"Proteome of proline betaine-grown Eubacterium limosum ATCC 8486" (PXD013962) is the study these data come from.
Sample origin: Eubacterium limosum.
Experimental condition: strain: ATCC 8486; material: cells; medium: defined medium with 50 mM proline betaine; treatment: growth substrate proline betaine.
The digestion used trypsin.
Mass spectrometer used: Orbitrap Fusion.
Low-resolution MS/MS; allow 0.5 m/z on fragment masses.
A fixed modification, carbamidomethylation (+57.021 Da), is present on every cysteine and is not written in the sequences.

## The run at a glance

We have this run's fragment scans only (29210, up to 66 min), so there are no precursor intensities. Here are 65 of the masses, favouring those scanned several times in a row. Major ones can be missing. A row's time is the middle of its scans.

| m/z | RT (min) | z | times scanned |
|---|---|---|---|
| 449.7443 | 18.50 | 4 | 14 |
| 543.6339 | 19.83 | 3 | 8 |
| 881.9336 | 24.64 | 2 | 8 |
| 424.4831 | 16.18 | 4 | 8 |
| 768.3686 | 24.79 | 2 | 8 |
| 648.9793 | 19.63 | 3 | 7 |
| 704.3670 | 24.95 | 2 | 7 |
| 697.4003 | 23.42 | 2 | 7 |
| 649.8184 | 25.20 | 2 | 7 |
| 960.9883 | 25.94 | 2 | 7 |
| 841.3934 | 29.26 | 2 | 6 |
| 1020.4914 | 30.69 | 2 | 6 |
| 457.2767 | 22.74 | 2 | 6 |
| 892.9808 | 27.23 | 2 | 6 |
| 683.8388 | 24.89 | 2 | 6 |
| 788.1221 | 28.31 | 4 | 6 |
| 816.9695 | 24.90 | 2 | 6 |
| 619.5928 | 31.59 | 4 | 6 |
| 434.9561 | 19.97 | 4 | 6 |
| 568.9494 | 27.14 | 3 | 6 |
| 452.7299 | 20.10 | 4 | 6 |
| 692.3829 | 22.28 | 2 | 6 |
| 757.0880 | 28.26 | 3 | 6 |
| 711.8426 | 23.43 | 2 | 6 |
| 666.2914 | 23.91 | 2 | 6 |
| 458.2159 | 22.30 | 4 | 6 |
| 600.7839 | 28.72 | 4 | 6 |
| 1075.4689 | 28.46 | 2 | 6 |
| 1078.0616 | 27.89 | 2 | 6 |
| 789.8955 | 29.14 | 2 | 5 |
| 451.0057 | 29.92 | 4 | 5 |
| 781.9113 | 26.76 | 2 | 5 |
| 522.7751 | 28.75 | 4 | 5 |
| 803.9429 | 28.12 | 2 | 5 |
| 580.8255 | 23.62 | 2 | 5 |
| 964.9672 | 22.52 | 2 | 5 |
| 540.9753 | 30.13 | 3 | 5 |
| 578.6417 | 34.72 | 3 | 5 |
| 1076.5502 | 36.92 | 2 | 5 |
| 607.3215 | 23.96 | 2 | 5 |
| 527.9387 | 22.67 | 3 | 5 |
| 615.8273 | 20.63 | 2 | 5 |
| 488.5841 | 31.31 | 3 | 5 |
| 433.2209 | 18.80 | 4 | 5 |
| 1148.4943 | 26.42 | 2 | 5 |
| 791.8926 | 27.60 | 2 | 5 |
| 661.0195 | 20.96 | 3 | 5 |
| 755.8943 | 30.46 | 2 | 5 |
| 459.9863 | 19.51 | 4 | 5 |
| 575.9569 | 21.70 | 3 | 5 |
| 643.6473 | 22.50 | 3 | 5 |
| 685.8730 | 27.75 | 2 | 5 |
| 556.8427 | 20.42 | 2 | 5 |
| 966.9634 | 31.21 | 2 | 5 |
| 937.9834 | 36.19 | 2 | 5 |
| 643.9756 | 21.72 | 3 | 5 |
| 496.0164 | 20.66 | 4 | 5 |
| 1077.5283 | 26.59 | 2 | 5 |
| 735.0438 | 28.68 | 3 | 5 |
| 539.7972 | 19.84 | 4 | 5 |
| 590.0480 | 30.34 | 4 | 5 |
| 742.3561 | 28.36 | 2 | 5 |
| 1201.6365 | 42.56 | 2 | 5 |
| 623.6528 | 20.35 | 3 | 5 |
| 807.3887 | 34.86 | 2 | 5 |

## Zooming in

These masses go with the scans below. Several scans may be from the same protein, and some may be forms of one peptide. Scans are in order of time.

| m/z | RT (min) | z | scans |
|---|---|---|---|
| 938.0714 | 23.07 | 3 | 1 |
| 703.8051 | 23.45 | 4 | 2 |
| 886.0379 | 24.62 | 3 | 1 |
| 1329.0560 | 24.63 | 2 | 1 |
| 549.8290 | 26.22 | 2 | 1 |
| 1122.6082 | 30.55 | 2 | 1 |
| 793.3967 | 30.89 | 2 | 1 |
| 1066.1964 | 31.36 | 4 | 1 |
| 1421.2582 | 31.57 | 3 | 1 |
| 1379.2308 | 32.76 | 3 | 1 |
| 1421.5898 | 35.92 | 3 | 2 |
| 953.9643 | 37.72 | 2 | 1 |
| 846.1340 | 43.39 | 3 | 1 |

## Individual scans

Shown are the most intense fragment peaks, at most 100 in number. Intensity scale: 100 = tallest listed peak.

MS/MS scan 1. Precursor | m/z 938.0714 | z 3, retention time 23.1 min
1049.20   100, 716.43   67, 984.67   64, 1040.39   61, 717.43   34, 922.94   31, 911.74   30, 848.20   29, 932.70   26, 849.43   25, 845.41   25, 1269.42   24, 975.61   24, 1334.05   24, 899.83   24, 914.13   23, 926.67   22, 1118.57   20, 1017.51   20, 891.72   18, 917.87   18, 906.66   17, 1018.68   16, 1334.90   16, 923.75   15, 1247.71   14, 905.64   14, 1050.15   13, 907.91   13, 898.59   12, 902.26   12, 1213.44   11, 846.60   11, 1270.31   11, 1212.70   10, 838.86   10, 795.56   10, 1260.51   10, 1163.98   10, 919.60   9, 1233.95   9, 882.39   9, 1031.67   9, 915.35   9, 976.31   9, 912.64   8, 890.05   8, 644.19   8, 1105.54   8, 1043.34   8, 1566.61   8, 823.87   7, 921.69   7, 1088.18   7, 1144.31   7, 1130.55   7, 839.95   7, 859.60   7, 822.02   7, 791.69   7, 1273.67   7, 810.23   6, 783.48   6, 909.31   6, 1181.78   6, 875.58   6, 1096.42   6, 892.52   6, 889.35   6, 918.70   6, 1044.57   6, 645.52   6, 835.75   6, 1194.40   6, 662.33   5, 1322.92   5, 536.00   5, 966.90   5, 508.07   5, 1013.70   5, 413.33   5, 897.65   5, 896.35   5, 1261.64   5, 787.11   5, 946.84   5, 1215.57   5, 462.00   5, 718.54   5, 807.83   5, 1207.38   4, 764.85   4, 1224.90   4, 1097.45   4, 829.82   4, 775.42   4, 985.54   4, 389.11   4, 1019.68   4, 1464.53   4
Proposed peptide: REETEDDTEEETTESVSEPETIEK (99%)
Assignments: y_3 at 389.11, y_6 at 716.43, y_6 isotope at 717.43, b_13++ at 783.48, b_14-H2O++ at 838.86, y_7 at 845.41, y_7 isotope at 846.60, b_14++ at 848.20, b_15-H2O++ at 882.39, b_15++ at 891.72, b_17-H2O++ at 975.61, b_8 at 976.31, b_17++ at 984.67, y_9 at 1031.67, b_18-H2O++ or b_18-NH3++ at 1040.39, b_18++ at 1049.20, b_9 at 1105.54, y_10 at 1118.57, b_21++ at 1212.70, y_11 at 1247.71, b_22++ at 1269.42, b_23++ at 1334.05, b_12 at 1464.53

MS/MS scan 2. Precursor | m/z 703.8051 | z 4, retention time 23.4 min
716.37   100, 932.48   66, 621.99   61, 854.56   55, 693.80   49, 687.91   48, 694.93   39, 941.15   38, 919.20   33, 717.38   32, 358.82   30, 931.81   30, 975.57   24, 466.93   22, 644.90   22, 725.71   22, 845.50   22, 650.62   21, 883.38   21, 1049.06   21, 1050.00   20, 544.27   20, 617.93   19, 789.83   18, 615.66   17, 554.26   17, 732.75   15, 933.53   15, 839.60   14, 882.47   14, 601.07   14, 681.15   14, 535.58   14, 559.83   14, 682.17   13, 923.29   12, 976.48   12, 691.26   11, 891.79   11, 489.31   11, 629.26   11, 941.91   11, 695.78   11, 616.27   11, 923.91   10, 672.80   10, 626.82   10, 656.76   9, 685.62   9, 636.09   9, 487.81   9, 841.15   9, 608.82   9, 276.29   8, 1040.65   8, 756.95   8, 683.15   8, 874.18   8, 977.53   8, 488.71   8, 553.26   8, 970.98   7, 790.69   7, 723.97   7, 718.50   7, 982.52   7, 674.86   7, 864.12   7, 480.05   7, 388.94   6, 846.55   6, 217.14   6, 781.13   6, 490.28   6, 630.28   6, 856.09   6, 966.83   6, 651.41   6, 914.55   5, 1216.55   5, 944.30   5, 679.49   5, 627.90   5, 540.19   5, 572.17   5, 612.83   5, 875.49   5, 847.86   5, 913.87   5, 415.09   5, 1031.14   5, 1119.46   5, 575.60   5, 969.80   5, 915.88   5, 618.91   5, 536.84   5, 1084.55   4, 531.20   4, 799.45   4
Same neutral mass as scan 1, at another charge and at about the same time. Shared peaks include scan 1's b_14++, b_15++, b_18++, y_6 and y_7.
Proposed peptide: REETEDDTEEETTESVSEPETIEK (99%)
Assignments: y_2 at 276.29, y_6++ at 358.82, b_3 at 415.09, y_8++ at 466.93, b_9++ at 553.26, y_10++ at 559.83, b_10++ at 617.93, y_12++ at 674.86, y_6 at 716.37, y_6 isotope at 717.38, y_13++ at 725.71, b_12++ at 732.75, y_14++ at 789.83, y_7 at 845.50, y_7 isotope at 846.55, b_14++ at 847.86, y_15++ at 854.56, b_7 at 875.49, b_15-H2O++ at 882.47, b_15++ at 891.79, y_8-H2O at 914.55, y_16++ at 919.20, y_8 at 932.48, y_8 isotope at 933.53, b_16++ at 941.15, b_17-H2O++ at 975.57, b_18++ at 1049.06, y_19++ at 1084.55, b_10-H2O at 1216.55

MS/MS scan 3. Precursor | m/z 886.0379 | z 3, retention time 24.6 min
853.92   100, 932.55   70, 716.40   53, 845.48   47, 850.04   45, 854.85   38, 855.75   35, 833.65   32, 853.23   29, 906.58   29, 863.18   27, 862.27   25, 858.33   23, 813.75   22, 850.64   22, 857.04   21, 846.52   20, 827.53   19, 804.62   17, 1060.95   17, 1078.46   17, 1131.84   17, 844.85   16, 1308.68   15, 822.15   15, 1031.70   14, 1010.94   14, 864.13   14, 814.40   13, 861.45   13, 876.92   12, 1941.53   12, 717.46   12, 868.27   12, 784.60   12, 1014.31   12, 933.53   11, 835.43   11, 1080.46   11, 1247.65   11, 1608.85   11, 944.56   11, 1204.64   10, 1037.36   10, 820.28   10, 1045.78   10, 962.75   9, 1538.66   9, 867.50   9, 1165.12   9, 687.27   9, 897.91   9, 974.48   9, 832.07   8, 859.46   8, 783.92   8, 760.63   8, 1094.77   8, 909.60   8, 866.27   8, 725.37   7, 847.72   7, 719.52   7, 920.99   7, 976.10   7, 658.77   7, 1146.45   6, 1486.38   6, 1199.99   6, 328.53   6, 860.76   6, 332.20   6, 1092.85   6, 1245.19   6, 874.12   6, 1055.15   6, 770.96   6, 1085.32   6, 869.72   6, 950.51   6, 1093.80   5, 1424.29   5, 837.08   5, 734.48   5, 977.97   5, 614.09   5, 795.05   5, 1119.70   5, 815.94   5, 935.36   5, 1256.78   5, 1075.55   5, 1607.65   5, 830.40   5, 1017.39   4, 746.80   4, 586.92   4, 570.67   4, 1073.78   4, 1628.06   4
Compared with scan 2, the neutral mass is about 156.10 Da lighter. Recurring here: scan 2's y_6, y_7, y_8 and y_13++. Moved by the same mass, divided by the ion's charge: scan 2's b_15++ to 813.75 (b_14++ here), b_16++ to 863.18 (b_15++ here).
Proposed peptide: EETEDDTEEETTESVSEPETIEK (99%)
Assignments: a_3 at 332.20, y_6 at 716.40, y_6 isotope at 717.46, y_13++ at 725.37, b_14-H2O++ at 804.62, b_14++ at 813.75, b_7 at 820.28, y_7-H2O at 827.53, y_7 at 845.48, y_7 isotope at 846.52, b_15-H2O++ at 853.92, b_15++ at 863.18, b_16++ at 906.58, y_8 at 932.55, y_8 isotope at 933.53, y_9 at 1031.70, b_9 at 1078.46, y_11 at 1247.65, b_11 at 1308.68, b_13 at 1538.66, b_14-H2O at 1607.65

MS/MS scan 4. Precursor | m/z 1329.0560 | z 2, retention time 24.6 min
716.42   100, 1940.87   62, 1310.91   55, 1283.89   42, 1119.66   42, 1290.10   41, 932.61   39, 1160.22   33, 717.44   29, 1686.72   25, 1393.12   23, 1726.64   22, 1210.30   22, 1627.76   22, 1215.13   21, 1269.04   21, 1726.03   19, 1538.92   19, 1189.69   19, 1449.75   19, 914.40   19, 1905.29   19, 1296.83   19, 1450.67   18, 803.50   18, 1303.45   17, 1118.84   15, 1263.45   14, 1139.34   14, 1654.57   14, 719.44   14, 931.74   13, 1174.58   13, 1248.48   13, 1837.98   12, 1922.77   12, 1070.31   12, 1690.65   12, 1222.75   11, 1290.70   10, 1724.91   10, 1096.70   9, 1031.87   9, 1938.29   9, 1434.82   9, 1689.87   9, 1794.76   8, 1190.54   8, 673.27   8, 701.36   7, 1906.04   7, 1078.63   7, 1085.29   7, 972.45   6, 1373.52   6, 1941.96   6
Proposed peptide: EETEDDTEEETTESVSEPETIEK via the M+1 peak (90%)
Assignments: b_6-H2O at 701.36, y_6 at 716.42, y_6 isotope at 717.44, b_6 at 719.44, y_8 at 932.61, y_9 at 1031.87, b_9 at 1078.63, y_10 at 1118.84, b_10-H2O at 1189.69, b_10-H2O isotope at 1190.54, b_11-H2O at 1290.70, y_13 at 1449.75, y_13 isotope at 1450.67, y_15-H2O at 1689.87, b_15 at 1724.91, b_17-H2O at 1922.77, b_17 at 1940.87, b_17 isotope at 1941.96

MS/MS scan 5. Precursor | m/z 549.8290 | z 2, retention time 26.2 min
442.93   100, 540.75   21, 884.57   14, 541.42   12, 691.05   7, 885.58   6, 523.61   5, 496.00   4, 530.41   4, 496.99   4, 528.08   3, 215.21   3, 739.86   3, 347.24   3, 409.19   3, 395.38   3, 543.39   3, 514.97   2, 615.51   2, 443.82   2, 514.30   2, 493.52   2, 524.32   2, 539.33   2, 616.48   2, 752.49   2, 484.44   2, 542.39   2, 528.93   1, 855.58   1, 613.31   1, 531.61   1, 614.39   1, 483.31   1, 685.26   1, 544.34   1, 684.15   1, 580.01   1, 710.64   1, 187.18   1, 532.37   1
Proposed peptide: LTPQQALSLK (45%); else another sequence or form (55%)
Assignments: b_2 at 215.21, y_3 at 347.24, y_8++ at 442.93, y_5-NH3 at 514.30, precursor-H2O++ at 540.75, y_8 at 884.57, y_8 isotope at 885.58

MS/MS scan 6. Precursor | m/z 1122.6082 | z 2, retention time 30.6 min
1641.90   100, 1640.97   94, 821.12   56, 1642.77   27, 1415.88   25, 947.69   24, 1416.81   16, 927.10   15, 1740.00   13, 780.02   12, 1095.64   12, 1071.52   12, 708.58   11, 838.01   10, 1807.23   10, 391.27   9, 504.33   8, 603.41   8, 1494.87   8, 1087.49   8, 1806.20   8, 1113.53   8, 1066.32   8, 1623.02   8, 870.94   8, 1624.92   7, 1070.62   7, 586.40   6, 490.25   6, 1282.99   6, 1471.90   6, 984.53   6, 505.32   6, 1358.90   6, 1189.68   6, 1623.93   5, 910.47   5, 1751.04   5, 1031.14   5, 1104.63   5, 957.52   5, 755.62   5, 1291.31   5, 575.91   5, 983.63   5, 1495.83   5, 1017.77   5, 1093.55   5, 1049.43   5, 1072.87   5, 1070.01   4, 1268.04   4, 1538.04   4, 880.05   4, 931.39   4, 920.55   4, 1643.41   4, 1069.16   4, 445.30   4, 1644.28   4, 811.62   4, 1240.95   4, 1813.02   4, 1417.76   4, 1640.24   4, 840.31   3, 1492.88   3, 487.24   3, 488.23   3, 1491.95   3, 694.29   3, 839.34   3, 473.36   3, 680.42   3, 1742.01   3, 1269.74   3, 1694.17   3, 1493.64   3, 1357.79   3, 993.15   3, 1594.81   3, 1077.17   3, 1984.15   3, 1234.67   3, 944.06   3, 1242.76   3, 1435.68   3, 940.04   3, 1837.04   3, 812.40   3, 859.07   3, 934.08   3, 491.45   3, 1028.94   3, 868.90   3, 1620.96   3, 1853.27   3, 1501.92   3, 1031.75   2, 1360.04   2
Proposed peptide: NYILVPQPENKPENLSFIK via the M+1 peak (99%)
Assignments: b_3 at 391.27, b_4-NH3 at 487.24, b_4 at 504.33, b_5-NH3 at 586.40, b_5 at 603.41, y_12++ at 708.58, b_7-NH3 at 811.62, y_14++ at 821.12, y_16++ at 927.10, y_8 at 947.69, y_10 at 1189.68, y_12 at 1415.88, y_12 isotope at 1416.81, a_13 at 1494.87, y_14-H2O at 1623.02, y_14 at 1640.97, y_14 isotope at 1641.90, y_15 at 1740.00, b_16 at 1837.04, b_17 at 1984.15

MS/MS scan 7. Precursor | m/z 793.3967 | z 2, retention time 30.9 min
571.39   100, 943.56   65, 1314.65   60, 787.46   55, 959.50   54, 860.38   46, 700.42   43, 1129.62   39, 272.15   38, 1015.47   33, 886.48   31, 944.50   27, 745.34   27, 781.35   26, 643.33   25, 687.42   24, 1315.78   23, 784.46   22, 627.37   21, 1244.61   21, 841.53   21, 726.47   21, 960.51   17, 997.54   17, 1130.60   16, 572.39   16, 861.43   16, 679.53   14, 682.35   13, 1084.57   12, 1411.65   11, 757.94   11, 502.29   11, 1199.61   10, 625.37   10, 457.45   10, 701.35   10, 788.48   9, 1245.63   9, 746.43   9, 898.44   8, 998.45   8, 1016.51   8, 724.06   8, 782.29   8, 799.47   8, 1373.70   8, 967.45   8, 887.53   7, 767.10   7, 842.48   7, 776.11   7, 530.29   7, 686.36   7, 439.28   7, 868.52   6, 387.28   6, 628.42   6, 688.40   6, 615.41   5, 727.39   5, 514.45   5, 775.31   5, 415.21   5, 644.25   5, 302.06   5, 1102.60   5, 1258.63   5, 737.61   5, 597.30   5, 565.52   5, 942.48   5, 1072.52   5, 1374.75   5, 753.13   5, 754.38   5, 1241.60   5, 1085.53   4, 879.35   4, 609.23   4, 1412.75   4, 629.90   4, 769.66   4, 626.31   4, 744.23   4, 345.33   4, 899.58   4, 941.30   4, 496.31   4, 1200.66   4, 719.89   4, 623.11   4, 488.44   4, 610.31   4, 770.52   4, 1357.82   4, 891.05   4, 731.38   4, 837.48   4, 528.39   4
Proposed peptide: EVIDWGVSEPEGIR (99%)
Assignments: y_3 at 345.33, b_4-H2O at 439.28, b_4 or y_4-NH3 at 457.45, y_5 at 571.39, y_5 isotope at 572.39, a_5 at 615.41, b_5-H2O at 625.37, b_5 at 643.33, b_5 isotope at 644.25, y_12++ at 679.53, b_6-H2O at 682.35, y_6 or b_6 at 700.42, b_7-H2O at 781.35, b_7-H2O isotope at 782.29, precursor-H2O++ at 784.46, y_7 at 787.46, y_7 isotope at 788.48, b_7 at 799.47, y_8 at 886.48, y_8 isotope at 887.53, y_9 at 943.56, y_9 isotope at 944.50, b_9-H2O at 997.54, b_9-H2O isotope at 998.45, b_9 at 1015.47, b_9 isotope at 1016.51, a_10 at 1084.57, y_10 at 1129.62, y_10 isotope at 1130.60, b_11 at 1241.60, y_11 at 1244.61, y_11 isotope at 1245.63, y_12 at 1357.82, b_13 at 1411.65, b_13 isotope at 1412.75

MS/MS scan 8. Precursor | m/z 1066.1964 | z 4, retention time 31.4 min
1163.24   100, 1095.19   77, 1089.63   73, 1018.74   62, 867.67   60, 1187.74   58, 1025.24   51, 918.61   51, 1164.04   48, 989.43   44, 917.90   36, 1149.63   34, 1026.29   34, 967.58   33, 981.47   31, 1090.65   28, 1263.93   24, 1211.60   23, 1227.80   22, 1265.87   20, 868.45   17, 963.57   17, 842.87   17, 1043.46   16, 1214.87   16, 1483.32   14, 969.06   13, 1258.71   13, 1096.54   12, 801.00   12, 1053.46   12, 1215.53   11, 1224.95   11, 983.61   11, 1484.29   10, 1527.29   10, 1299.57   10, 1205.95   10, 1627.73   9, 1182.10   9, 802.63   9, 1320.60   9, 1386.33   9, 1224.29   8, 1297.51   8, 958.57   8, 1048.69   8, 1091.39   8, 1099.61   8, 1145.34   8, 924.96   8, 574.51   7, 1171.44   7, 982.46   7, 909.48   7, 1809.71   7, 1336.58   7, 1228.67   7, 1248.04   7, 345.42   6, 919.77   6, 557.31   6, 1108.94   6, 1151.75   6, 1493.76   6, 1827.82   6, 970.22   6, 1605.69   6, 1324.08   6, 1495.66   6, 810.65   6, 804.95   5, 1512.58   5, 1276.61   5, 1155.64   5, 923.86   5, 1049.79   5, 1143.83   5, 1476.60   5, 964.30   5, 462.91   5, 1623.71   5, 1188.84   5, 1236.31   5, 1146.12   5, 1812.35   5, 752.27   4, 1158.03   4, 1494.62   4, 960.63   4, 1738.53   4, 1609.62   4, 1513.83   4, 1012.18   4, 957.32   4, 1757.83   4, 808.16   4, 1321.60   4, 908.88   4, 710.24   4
Proposed peptide: ESQETQDYNDSPVEDAEFEDVTDENVEVGEEVDEDKK (99%)
Assignments: b_5-H2O at 557.31, y_10++ at 574.51, y_15++ at 867.67, y_16++ or y_24-H2O+++ at 917.90, b_8-NH3 at 964.30, y_17++ at 967.58, b_8 at 981.47, b_8 isotope at 982.46, y_26+++ at 989.43, y_18++ at 1025.24, y_9 at 1048.69, y_9 isotope at 1049.79, y_19++ at 1089.63, y_20++ at 1163.24, b_21-H2O++ or b_21-NH3++ at 1205.95, b_21++ at 1214.87, y_21++ at 1227.80, y_11-H2O at 1258.71, y_33+++ at 1263.93, y_11 at 1276.61, b_11 at 1297.51, y_23++ at 1320.60, b_13-NH3 at 1476.60, y_26++ at 1483.32, b_14-NH3 at 1605.69

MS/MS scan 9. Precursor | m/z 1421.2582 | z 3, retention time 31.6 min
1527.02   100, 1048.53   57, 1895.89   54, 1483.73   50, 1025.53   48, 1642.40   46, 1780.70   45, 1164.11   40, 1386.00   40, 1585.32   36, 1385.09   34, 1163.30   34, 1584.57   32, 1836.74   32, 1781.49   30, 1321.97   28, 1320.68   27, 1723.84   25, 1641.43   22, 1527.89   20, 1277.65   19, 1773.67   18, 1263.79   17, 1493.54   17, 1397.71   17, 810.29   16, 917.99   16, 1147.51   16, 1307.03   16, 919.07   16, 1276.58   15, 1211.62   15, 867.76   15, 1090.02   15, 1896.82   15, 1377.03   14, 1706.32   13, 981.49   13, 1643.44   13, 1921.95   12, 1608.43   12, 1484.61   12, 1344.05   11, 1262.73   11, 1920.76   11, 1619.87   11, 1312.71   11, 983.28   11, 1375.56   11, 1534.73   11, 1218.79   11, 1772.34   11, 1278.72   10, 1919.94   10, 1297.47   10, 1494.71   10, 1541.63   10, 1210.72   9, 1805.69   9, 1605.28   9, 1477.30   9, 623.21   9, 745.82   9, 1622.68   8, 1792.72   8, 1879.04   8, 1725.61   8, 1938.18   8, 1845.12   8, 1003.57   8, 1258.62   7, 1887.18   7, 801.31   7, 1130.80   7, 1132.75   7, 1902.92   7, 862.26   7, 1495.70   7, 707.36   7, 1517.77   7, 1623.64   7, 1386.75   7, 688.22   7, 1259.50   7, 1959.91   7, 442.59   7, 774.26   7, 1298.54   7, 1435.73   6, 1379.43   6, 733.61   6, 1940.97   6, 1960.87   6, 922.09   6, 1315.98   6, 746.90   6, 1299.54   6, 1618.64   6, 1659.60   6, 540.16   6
Same neutral mass as scan 8, in a different charge state and at about the same time. The peaks in common include that scan's b_8, b_11, y_9, y_11, y_20++ and y_23++.
Proposed peptide: ESQETQDYNDSPVEDAEFEDVTDENVEVGEEVDEDKK (99%)
Assignments: y_6 at 733.61, b_7-NH3 at 801.31, y_7 at 862.26, y_16++ or y_24-H2O+++ at 917.99, b_8 at 981.49, y_9 at 1048.53, y_10 at 1147.51, y_20++ at 1163.30, y_11-H2O at 1258.62, y_11 at 1276.58, b_11 at 1297.47, b_11 isotope at 1298.54, y_23++ at 1320.68, y_12 at 1375.56, y_24++ at 1385.09, b_13 or b_26++ at 1493.54, y_27-H2O++ at 1517.77, y_27++ at 1527.02, y_28++ at 1584.57, y_14 at 1618.64, b_14 at 1622.68, b_14 isotope at 1623.64, y_29++ at 1641.43, y_31++ at 1780.70, b_32-H2O++ at 1805.69

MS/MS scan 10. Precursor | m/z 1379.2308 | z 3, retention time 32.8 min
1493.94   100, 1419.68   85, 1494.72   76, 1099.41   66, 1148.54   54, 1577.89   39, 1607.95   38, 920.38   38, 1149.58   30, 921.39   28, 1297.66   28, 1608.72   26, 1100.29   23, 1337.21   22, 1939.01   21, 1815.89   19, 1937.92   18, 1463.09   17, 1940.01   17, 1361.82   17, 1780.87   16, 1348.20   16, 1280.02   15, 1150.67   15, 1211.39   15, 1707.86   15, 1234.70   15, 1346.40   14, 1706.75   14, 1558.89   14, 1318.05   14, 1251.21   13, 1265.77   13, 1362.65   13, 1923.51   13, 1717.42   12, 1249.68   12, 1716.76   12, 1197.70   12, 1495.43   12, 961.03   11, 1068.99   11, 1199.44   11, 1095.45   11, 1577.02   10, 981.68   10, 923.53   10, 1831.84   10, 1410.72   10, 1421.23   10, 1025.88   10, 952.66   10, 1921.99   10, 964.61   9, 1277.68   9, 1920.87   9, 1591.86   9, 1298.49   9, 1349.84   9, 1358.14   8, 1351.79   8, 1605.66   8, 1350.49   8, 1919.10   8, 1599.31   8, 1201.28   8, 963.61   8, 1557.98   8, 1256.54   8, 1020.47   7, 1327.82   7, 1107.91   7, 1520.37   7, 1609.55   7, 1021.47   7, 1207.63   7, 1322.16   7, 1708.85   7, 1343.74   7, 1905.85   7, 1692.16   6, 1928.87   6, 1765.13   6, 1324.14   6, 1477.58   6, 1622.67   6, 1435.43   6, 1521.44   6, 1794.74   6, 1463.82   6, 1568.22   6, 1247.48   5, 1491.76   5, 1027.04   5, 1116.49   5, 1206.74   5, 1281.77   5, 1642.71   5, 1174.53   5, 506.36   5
Proposed peptide: ESQETQDYNDSPVEDAEFEDVTDENVEVGEEVDEDK via the M+2 peak (35%); else ESQETQDYNDSPVEDAEFEDVTDEN[+0.9840]VEVGEEVDEDK via the M+1 peak (25%); else ESQETQDYN[+0.9840]DSPVEDAEFEDVTDENVEVGEEVDEDK via the M+1 peak (25%); else another sequence or form (15%)
Assignments, assuming the first: y_4 at 506.36, y_8 at 920.38, y_8 isotope at 921.39, y_17++ at 961.03, b_8-H2O at 963.61, b_8 at 981.68, y_18++ at 1025.88, b_9 at 1095.45, y_19++ at 1099.41, b_19++ at 1107.91, y_10 at 1148.54, y_10 isotope at 1149.58, y_21++ at 1199.44, b_11 at 1297.66, b_11 isotope at 1298.49, y_12-H2O at 1343.74, y_12 at 1361.82, y_12 isotope at 1362.65, b_25-H2O++ at 1435.43, y_26++ at 1463.09, b_26++ or b_13 at 1493.94, y_27++ at 1520.37, y_14 or b_14-NH3 at 1605.66, b_28++ at 1607.95, b_14 at 1622.67, y_15 at 1706.75, y_15 isotope at 1707.86, y_17 at 1920.87, y_17 isotope at 1921.99, b_17 at 1937.92, b_17 isotope at 1939.01

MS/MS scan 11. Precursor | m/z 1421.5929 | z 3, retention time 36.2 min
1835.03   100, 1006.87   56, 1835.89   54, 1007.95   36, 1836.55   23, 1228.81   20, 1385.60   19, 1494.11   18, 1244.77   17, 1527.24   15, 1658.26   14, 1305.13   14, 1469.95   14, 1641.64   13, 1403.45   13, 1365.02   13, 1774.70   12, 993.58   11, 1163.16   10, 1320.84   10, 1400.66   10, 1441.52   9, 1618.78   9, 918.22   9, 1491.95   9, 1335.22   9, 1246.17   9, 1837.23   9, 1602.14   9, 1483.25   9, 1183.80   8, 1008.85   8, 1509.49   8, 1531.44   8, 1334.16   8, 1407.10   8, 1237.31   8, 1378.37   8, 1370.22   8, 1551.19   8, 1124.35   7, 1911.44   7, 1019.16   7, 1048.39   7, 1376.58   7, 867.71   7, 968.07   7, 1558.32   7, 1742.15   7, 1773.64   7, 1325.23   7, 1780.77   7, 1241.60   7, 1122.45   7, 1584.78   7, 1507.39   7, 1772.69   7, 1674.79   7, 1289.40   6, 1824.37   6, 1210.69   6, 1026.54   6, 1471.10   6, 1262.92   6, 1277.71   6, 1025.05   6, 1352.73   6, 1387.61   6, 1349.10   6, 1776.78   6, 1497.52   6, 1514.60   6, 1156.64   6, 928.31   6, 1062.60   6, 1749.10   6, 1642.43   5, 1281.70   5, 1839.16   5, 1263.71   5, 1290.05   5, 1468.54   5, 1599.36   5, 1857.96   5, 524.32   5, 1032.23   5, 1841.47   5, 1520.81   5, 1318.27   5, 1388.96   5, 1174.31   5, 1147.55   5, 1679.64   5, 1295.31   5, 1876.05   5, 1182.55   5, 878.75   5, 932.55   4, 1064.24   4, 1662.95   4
Against scan 9, this peptide measures about 1.00 Da heavier. Shared peaks include scan 9's y_9, y_10, y_23++, y_27++, y_28++ and y_29++.
Proposed peptide: ESQETQDYNDSPVEDAEFEDVTDEN[+0.9840]VEVGEEVDEDKK (50%); else another sequence or form (50%)
Assignments: y_24-H2O+++ or y_16++ at 918.22, y_9 at 1048.39, y_10 at 1147.55, y_23++ at 1320.84, y_24++ at 1385.60, b_26++ at 1494.11, y_27++ at 1527.24, y_28++ at 1584.78, y_29++ at 1641.64

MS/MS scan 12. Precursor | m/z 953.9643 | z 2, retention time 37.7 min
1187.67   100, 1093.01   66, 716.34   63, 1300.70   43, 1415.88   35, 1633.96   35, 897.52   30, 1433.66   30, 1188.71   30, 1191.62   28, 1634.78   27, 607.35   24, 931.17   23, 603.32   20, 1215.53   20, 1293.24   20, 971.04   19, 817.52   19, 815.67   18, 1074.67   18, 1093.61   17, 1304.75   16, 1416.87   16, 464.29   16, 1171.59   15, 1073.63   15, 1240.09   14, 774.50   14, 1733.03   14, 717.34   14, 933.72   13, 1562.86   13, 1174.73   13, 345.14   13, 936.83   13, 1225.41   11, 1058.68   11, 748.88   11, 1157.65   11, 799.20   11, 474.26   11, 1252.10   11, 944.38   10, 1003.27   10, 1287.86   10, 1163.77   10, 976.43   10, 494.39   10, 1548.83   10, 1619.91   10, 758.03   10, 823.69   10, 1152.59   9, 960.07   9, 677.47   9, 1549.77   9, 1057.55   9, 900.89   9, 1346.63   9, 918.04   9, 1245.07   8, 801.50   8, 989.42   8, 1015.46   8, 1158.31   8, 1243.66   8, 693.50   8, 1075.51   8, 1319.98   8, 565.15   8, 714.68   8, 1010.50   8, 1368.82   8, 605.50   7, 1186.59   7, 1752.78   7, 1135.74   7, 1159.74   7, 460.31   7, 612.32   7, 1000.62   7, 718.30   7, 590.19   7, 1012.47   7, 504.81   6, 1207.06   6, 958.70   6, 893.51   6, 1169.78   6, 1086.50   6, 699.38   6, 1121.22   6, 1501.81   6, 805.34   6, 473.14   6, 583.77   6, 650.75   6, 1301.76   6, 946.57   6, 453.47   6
Proposed peptide: ICAFDINEEVLEDALR (99%)
Assignments: b_3 at 345.14, a_4 at 464.29, y_4 or b_4-H2O at 474.26, y_5 at 603.32, b_5 at 607.35, y_6 at 716.34, y_6 isotope at 717.34, y_7 at 815.67, b_7-NH3 or y_14++ at 817.52, y_15++ at 897.52, b_8-NH3 at 946.57, y_9 at 1073.63, b_9-H2O at 1074.67, y_10-H2O at 1169.78, b_10-NH3 at 1174.73, y_10 at 1187.67, y_10 isotope at 1188.71, b_10 at 1191.62, y_11 at 1300.70, y_11 isotope at 1301.76, b_11 at 1304.75, y_12 at 1415.88, y_12 isotope at 1416.87, b_12 at 1433.66, b_13 at 1548.83, b_13 isotope at 1549.77, y_13 at 1562.86, b_14 at 1619.91, y_14 at 1633.96, y_14 isotope at 1634.78, b_15 at 1733.03

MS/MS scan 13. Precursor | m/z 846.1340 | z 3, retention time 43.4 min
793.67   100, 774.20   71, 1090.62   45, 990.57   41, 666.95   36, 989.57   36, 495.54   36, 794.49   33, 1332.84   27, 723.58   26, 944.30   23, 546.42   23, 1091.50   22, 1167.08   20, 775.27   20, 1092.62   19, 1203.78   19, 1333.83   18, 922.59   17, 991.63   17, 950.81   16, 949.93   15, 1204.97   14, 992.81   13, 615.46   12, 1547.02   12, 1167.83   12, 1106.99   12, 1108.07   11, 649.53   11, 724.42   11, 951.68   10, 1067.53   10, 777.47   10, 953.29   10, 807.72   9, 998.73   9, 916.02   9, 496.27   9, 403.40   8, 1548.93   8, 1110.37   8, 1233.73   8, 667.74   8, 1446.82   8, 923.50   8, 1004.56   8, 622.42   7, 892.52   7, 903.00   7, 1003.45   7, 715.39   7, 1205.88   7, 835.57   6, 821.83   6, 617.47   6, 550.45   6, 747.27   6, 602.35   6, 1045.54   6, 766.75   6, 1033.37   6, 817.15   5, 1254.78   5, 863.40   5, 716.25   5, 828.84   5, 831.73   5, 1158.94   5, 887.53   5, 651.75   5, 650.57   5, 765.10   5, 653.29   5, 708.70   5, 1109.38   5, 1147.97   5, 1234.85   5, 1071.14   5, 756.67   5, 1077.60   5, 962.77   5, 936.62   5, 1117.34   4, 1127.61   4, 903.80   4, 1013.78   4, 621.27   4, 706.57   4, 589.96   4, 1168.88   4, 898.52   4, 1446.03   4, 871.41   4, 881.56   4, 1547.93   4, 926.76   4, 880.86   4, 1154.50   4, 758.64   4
Proposed peptide: GVFVFVQQVDNVITPVSFELIGK via the M+1 peak (90%)
Assignments: b_4 at 403.40, y_9++ at 495.54, b_5 at 550.45, b_11++ at 617.47, b_6 at 649.53, b_6 isotope at 650.57, b_12++ at 666.95, y_6 at 706.57, b_13++ at 723.58, y_14++ at 766.75, b_14++ at 774.20, b_7 at 777.47, y_7 at 793.67, y_7 isotope at 794.49, b_8-H2O at 887.53, y_8 at 892.52, y_17++ at 944.30, y_9 at 989.57, b_9 at 1004.56, y_19++ at 1067.53, y_10 at 1090.62, y_10 isotope at 1091.50, b_20++ at 1110.37, b_21++ at 1167.08, y_11 at 1203.78, y_11 isotope at 1204.97, b_11 at 1233.73, b_11 isotope at 1234.85, b_12 at 1332.84, b_12 isotope at 1333.83, b_13 at 1446.03, b_14 at 1547.02, b_14 isotope at 1547.93

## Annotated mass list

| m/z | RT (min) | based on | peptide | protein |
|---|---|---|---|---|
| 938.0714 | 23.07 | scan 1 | REETEDDTEEETTESVSEPETIEK | yajC |
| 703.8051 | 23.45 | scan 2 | REETEDDTEEETTESVSEPETIEK | yajC |
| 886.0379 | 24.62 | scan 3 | EETEDDTEEETTESVSEPETIEK | yajC |
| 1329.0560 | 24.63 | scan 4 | EETEDDTEEETTESVSEPETIEK via the M+1 peak | yajC |
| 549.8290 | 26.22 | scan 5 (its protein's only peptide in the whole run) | LTPQQALSLK (only a guess) | trpF, if the peptide is right (rests on one peptide) |
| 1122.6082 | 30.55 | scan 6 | NYILVPQPENKPENLSFIK via the M+1 peak | Prephenate dehydrogenase (A0AAC9QRV0) |
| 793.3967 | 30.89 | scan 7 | EVIDWGVSEPEGIR | Prephenate dehydrogenase (A0AAC9QRV0) |
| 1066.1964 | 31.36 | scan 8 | ESQETQDYNDSPVEDAEFEDVTDENVEVGEEVDEDKK | yajC |
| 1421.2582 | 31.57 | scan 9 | ESQETQDYNDSPVEDAEFEDVTDENVEVGEEVDEDKK | yajC |
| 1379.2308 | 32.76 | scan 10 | ESQETQDYNDSPVEDAEFEDVTDENVEVGEEVDEDK via the M+2 peak (uncertain) | yajC |
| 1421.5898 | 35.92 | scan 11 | ESQETQDYNDSPVEDAEFEDVTDEN[+0.9840]VEVGEEVDEDKK (uncertain) | yajC, if the peptide is right |
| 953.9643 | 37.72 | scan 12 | ICAFDINEEVLEDALR | Prephenate dehydrogenase (A0AAC9QRV0) |
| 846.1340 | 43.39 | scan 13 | GVFVFVQQVDNVITPVSFELIGK via the M+1 peak | Electron transfer flavoprotein subunit alpha (A0A0U3GD27) |

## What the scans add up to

- Scans 1, 2, 3, 4, 8, 9 and 10: 4 peptides of Preprotein translocase subunit YajC (yajC, A0AAC9QTP5). These scans cover residues 88-148 of its 148 residues. Scan 11 may belong here too.
- Scans 6, 7 and 12: 3 peptides of Prephenate dehydrogenase (B2M23_03870, A0AAC9QRV0). These scans cover residues 33-48, 50-63 and 148-166 of its 300 residues.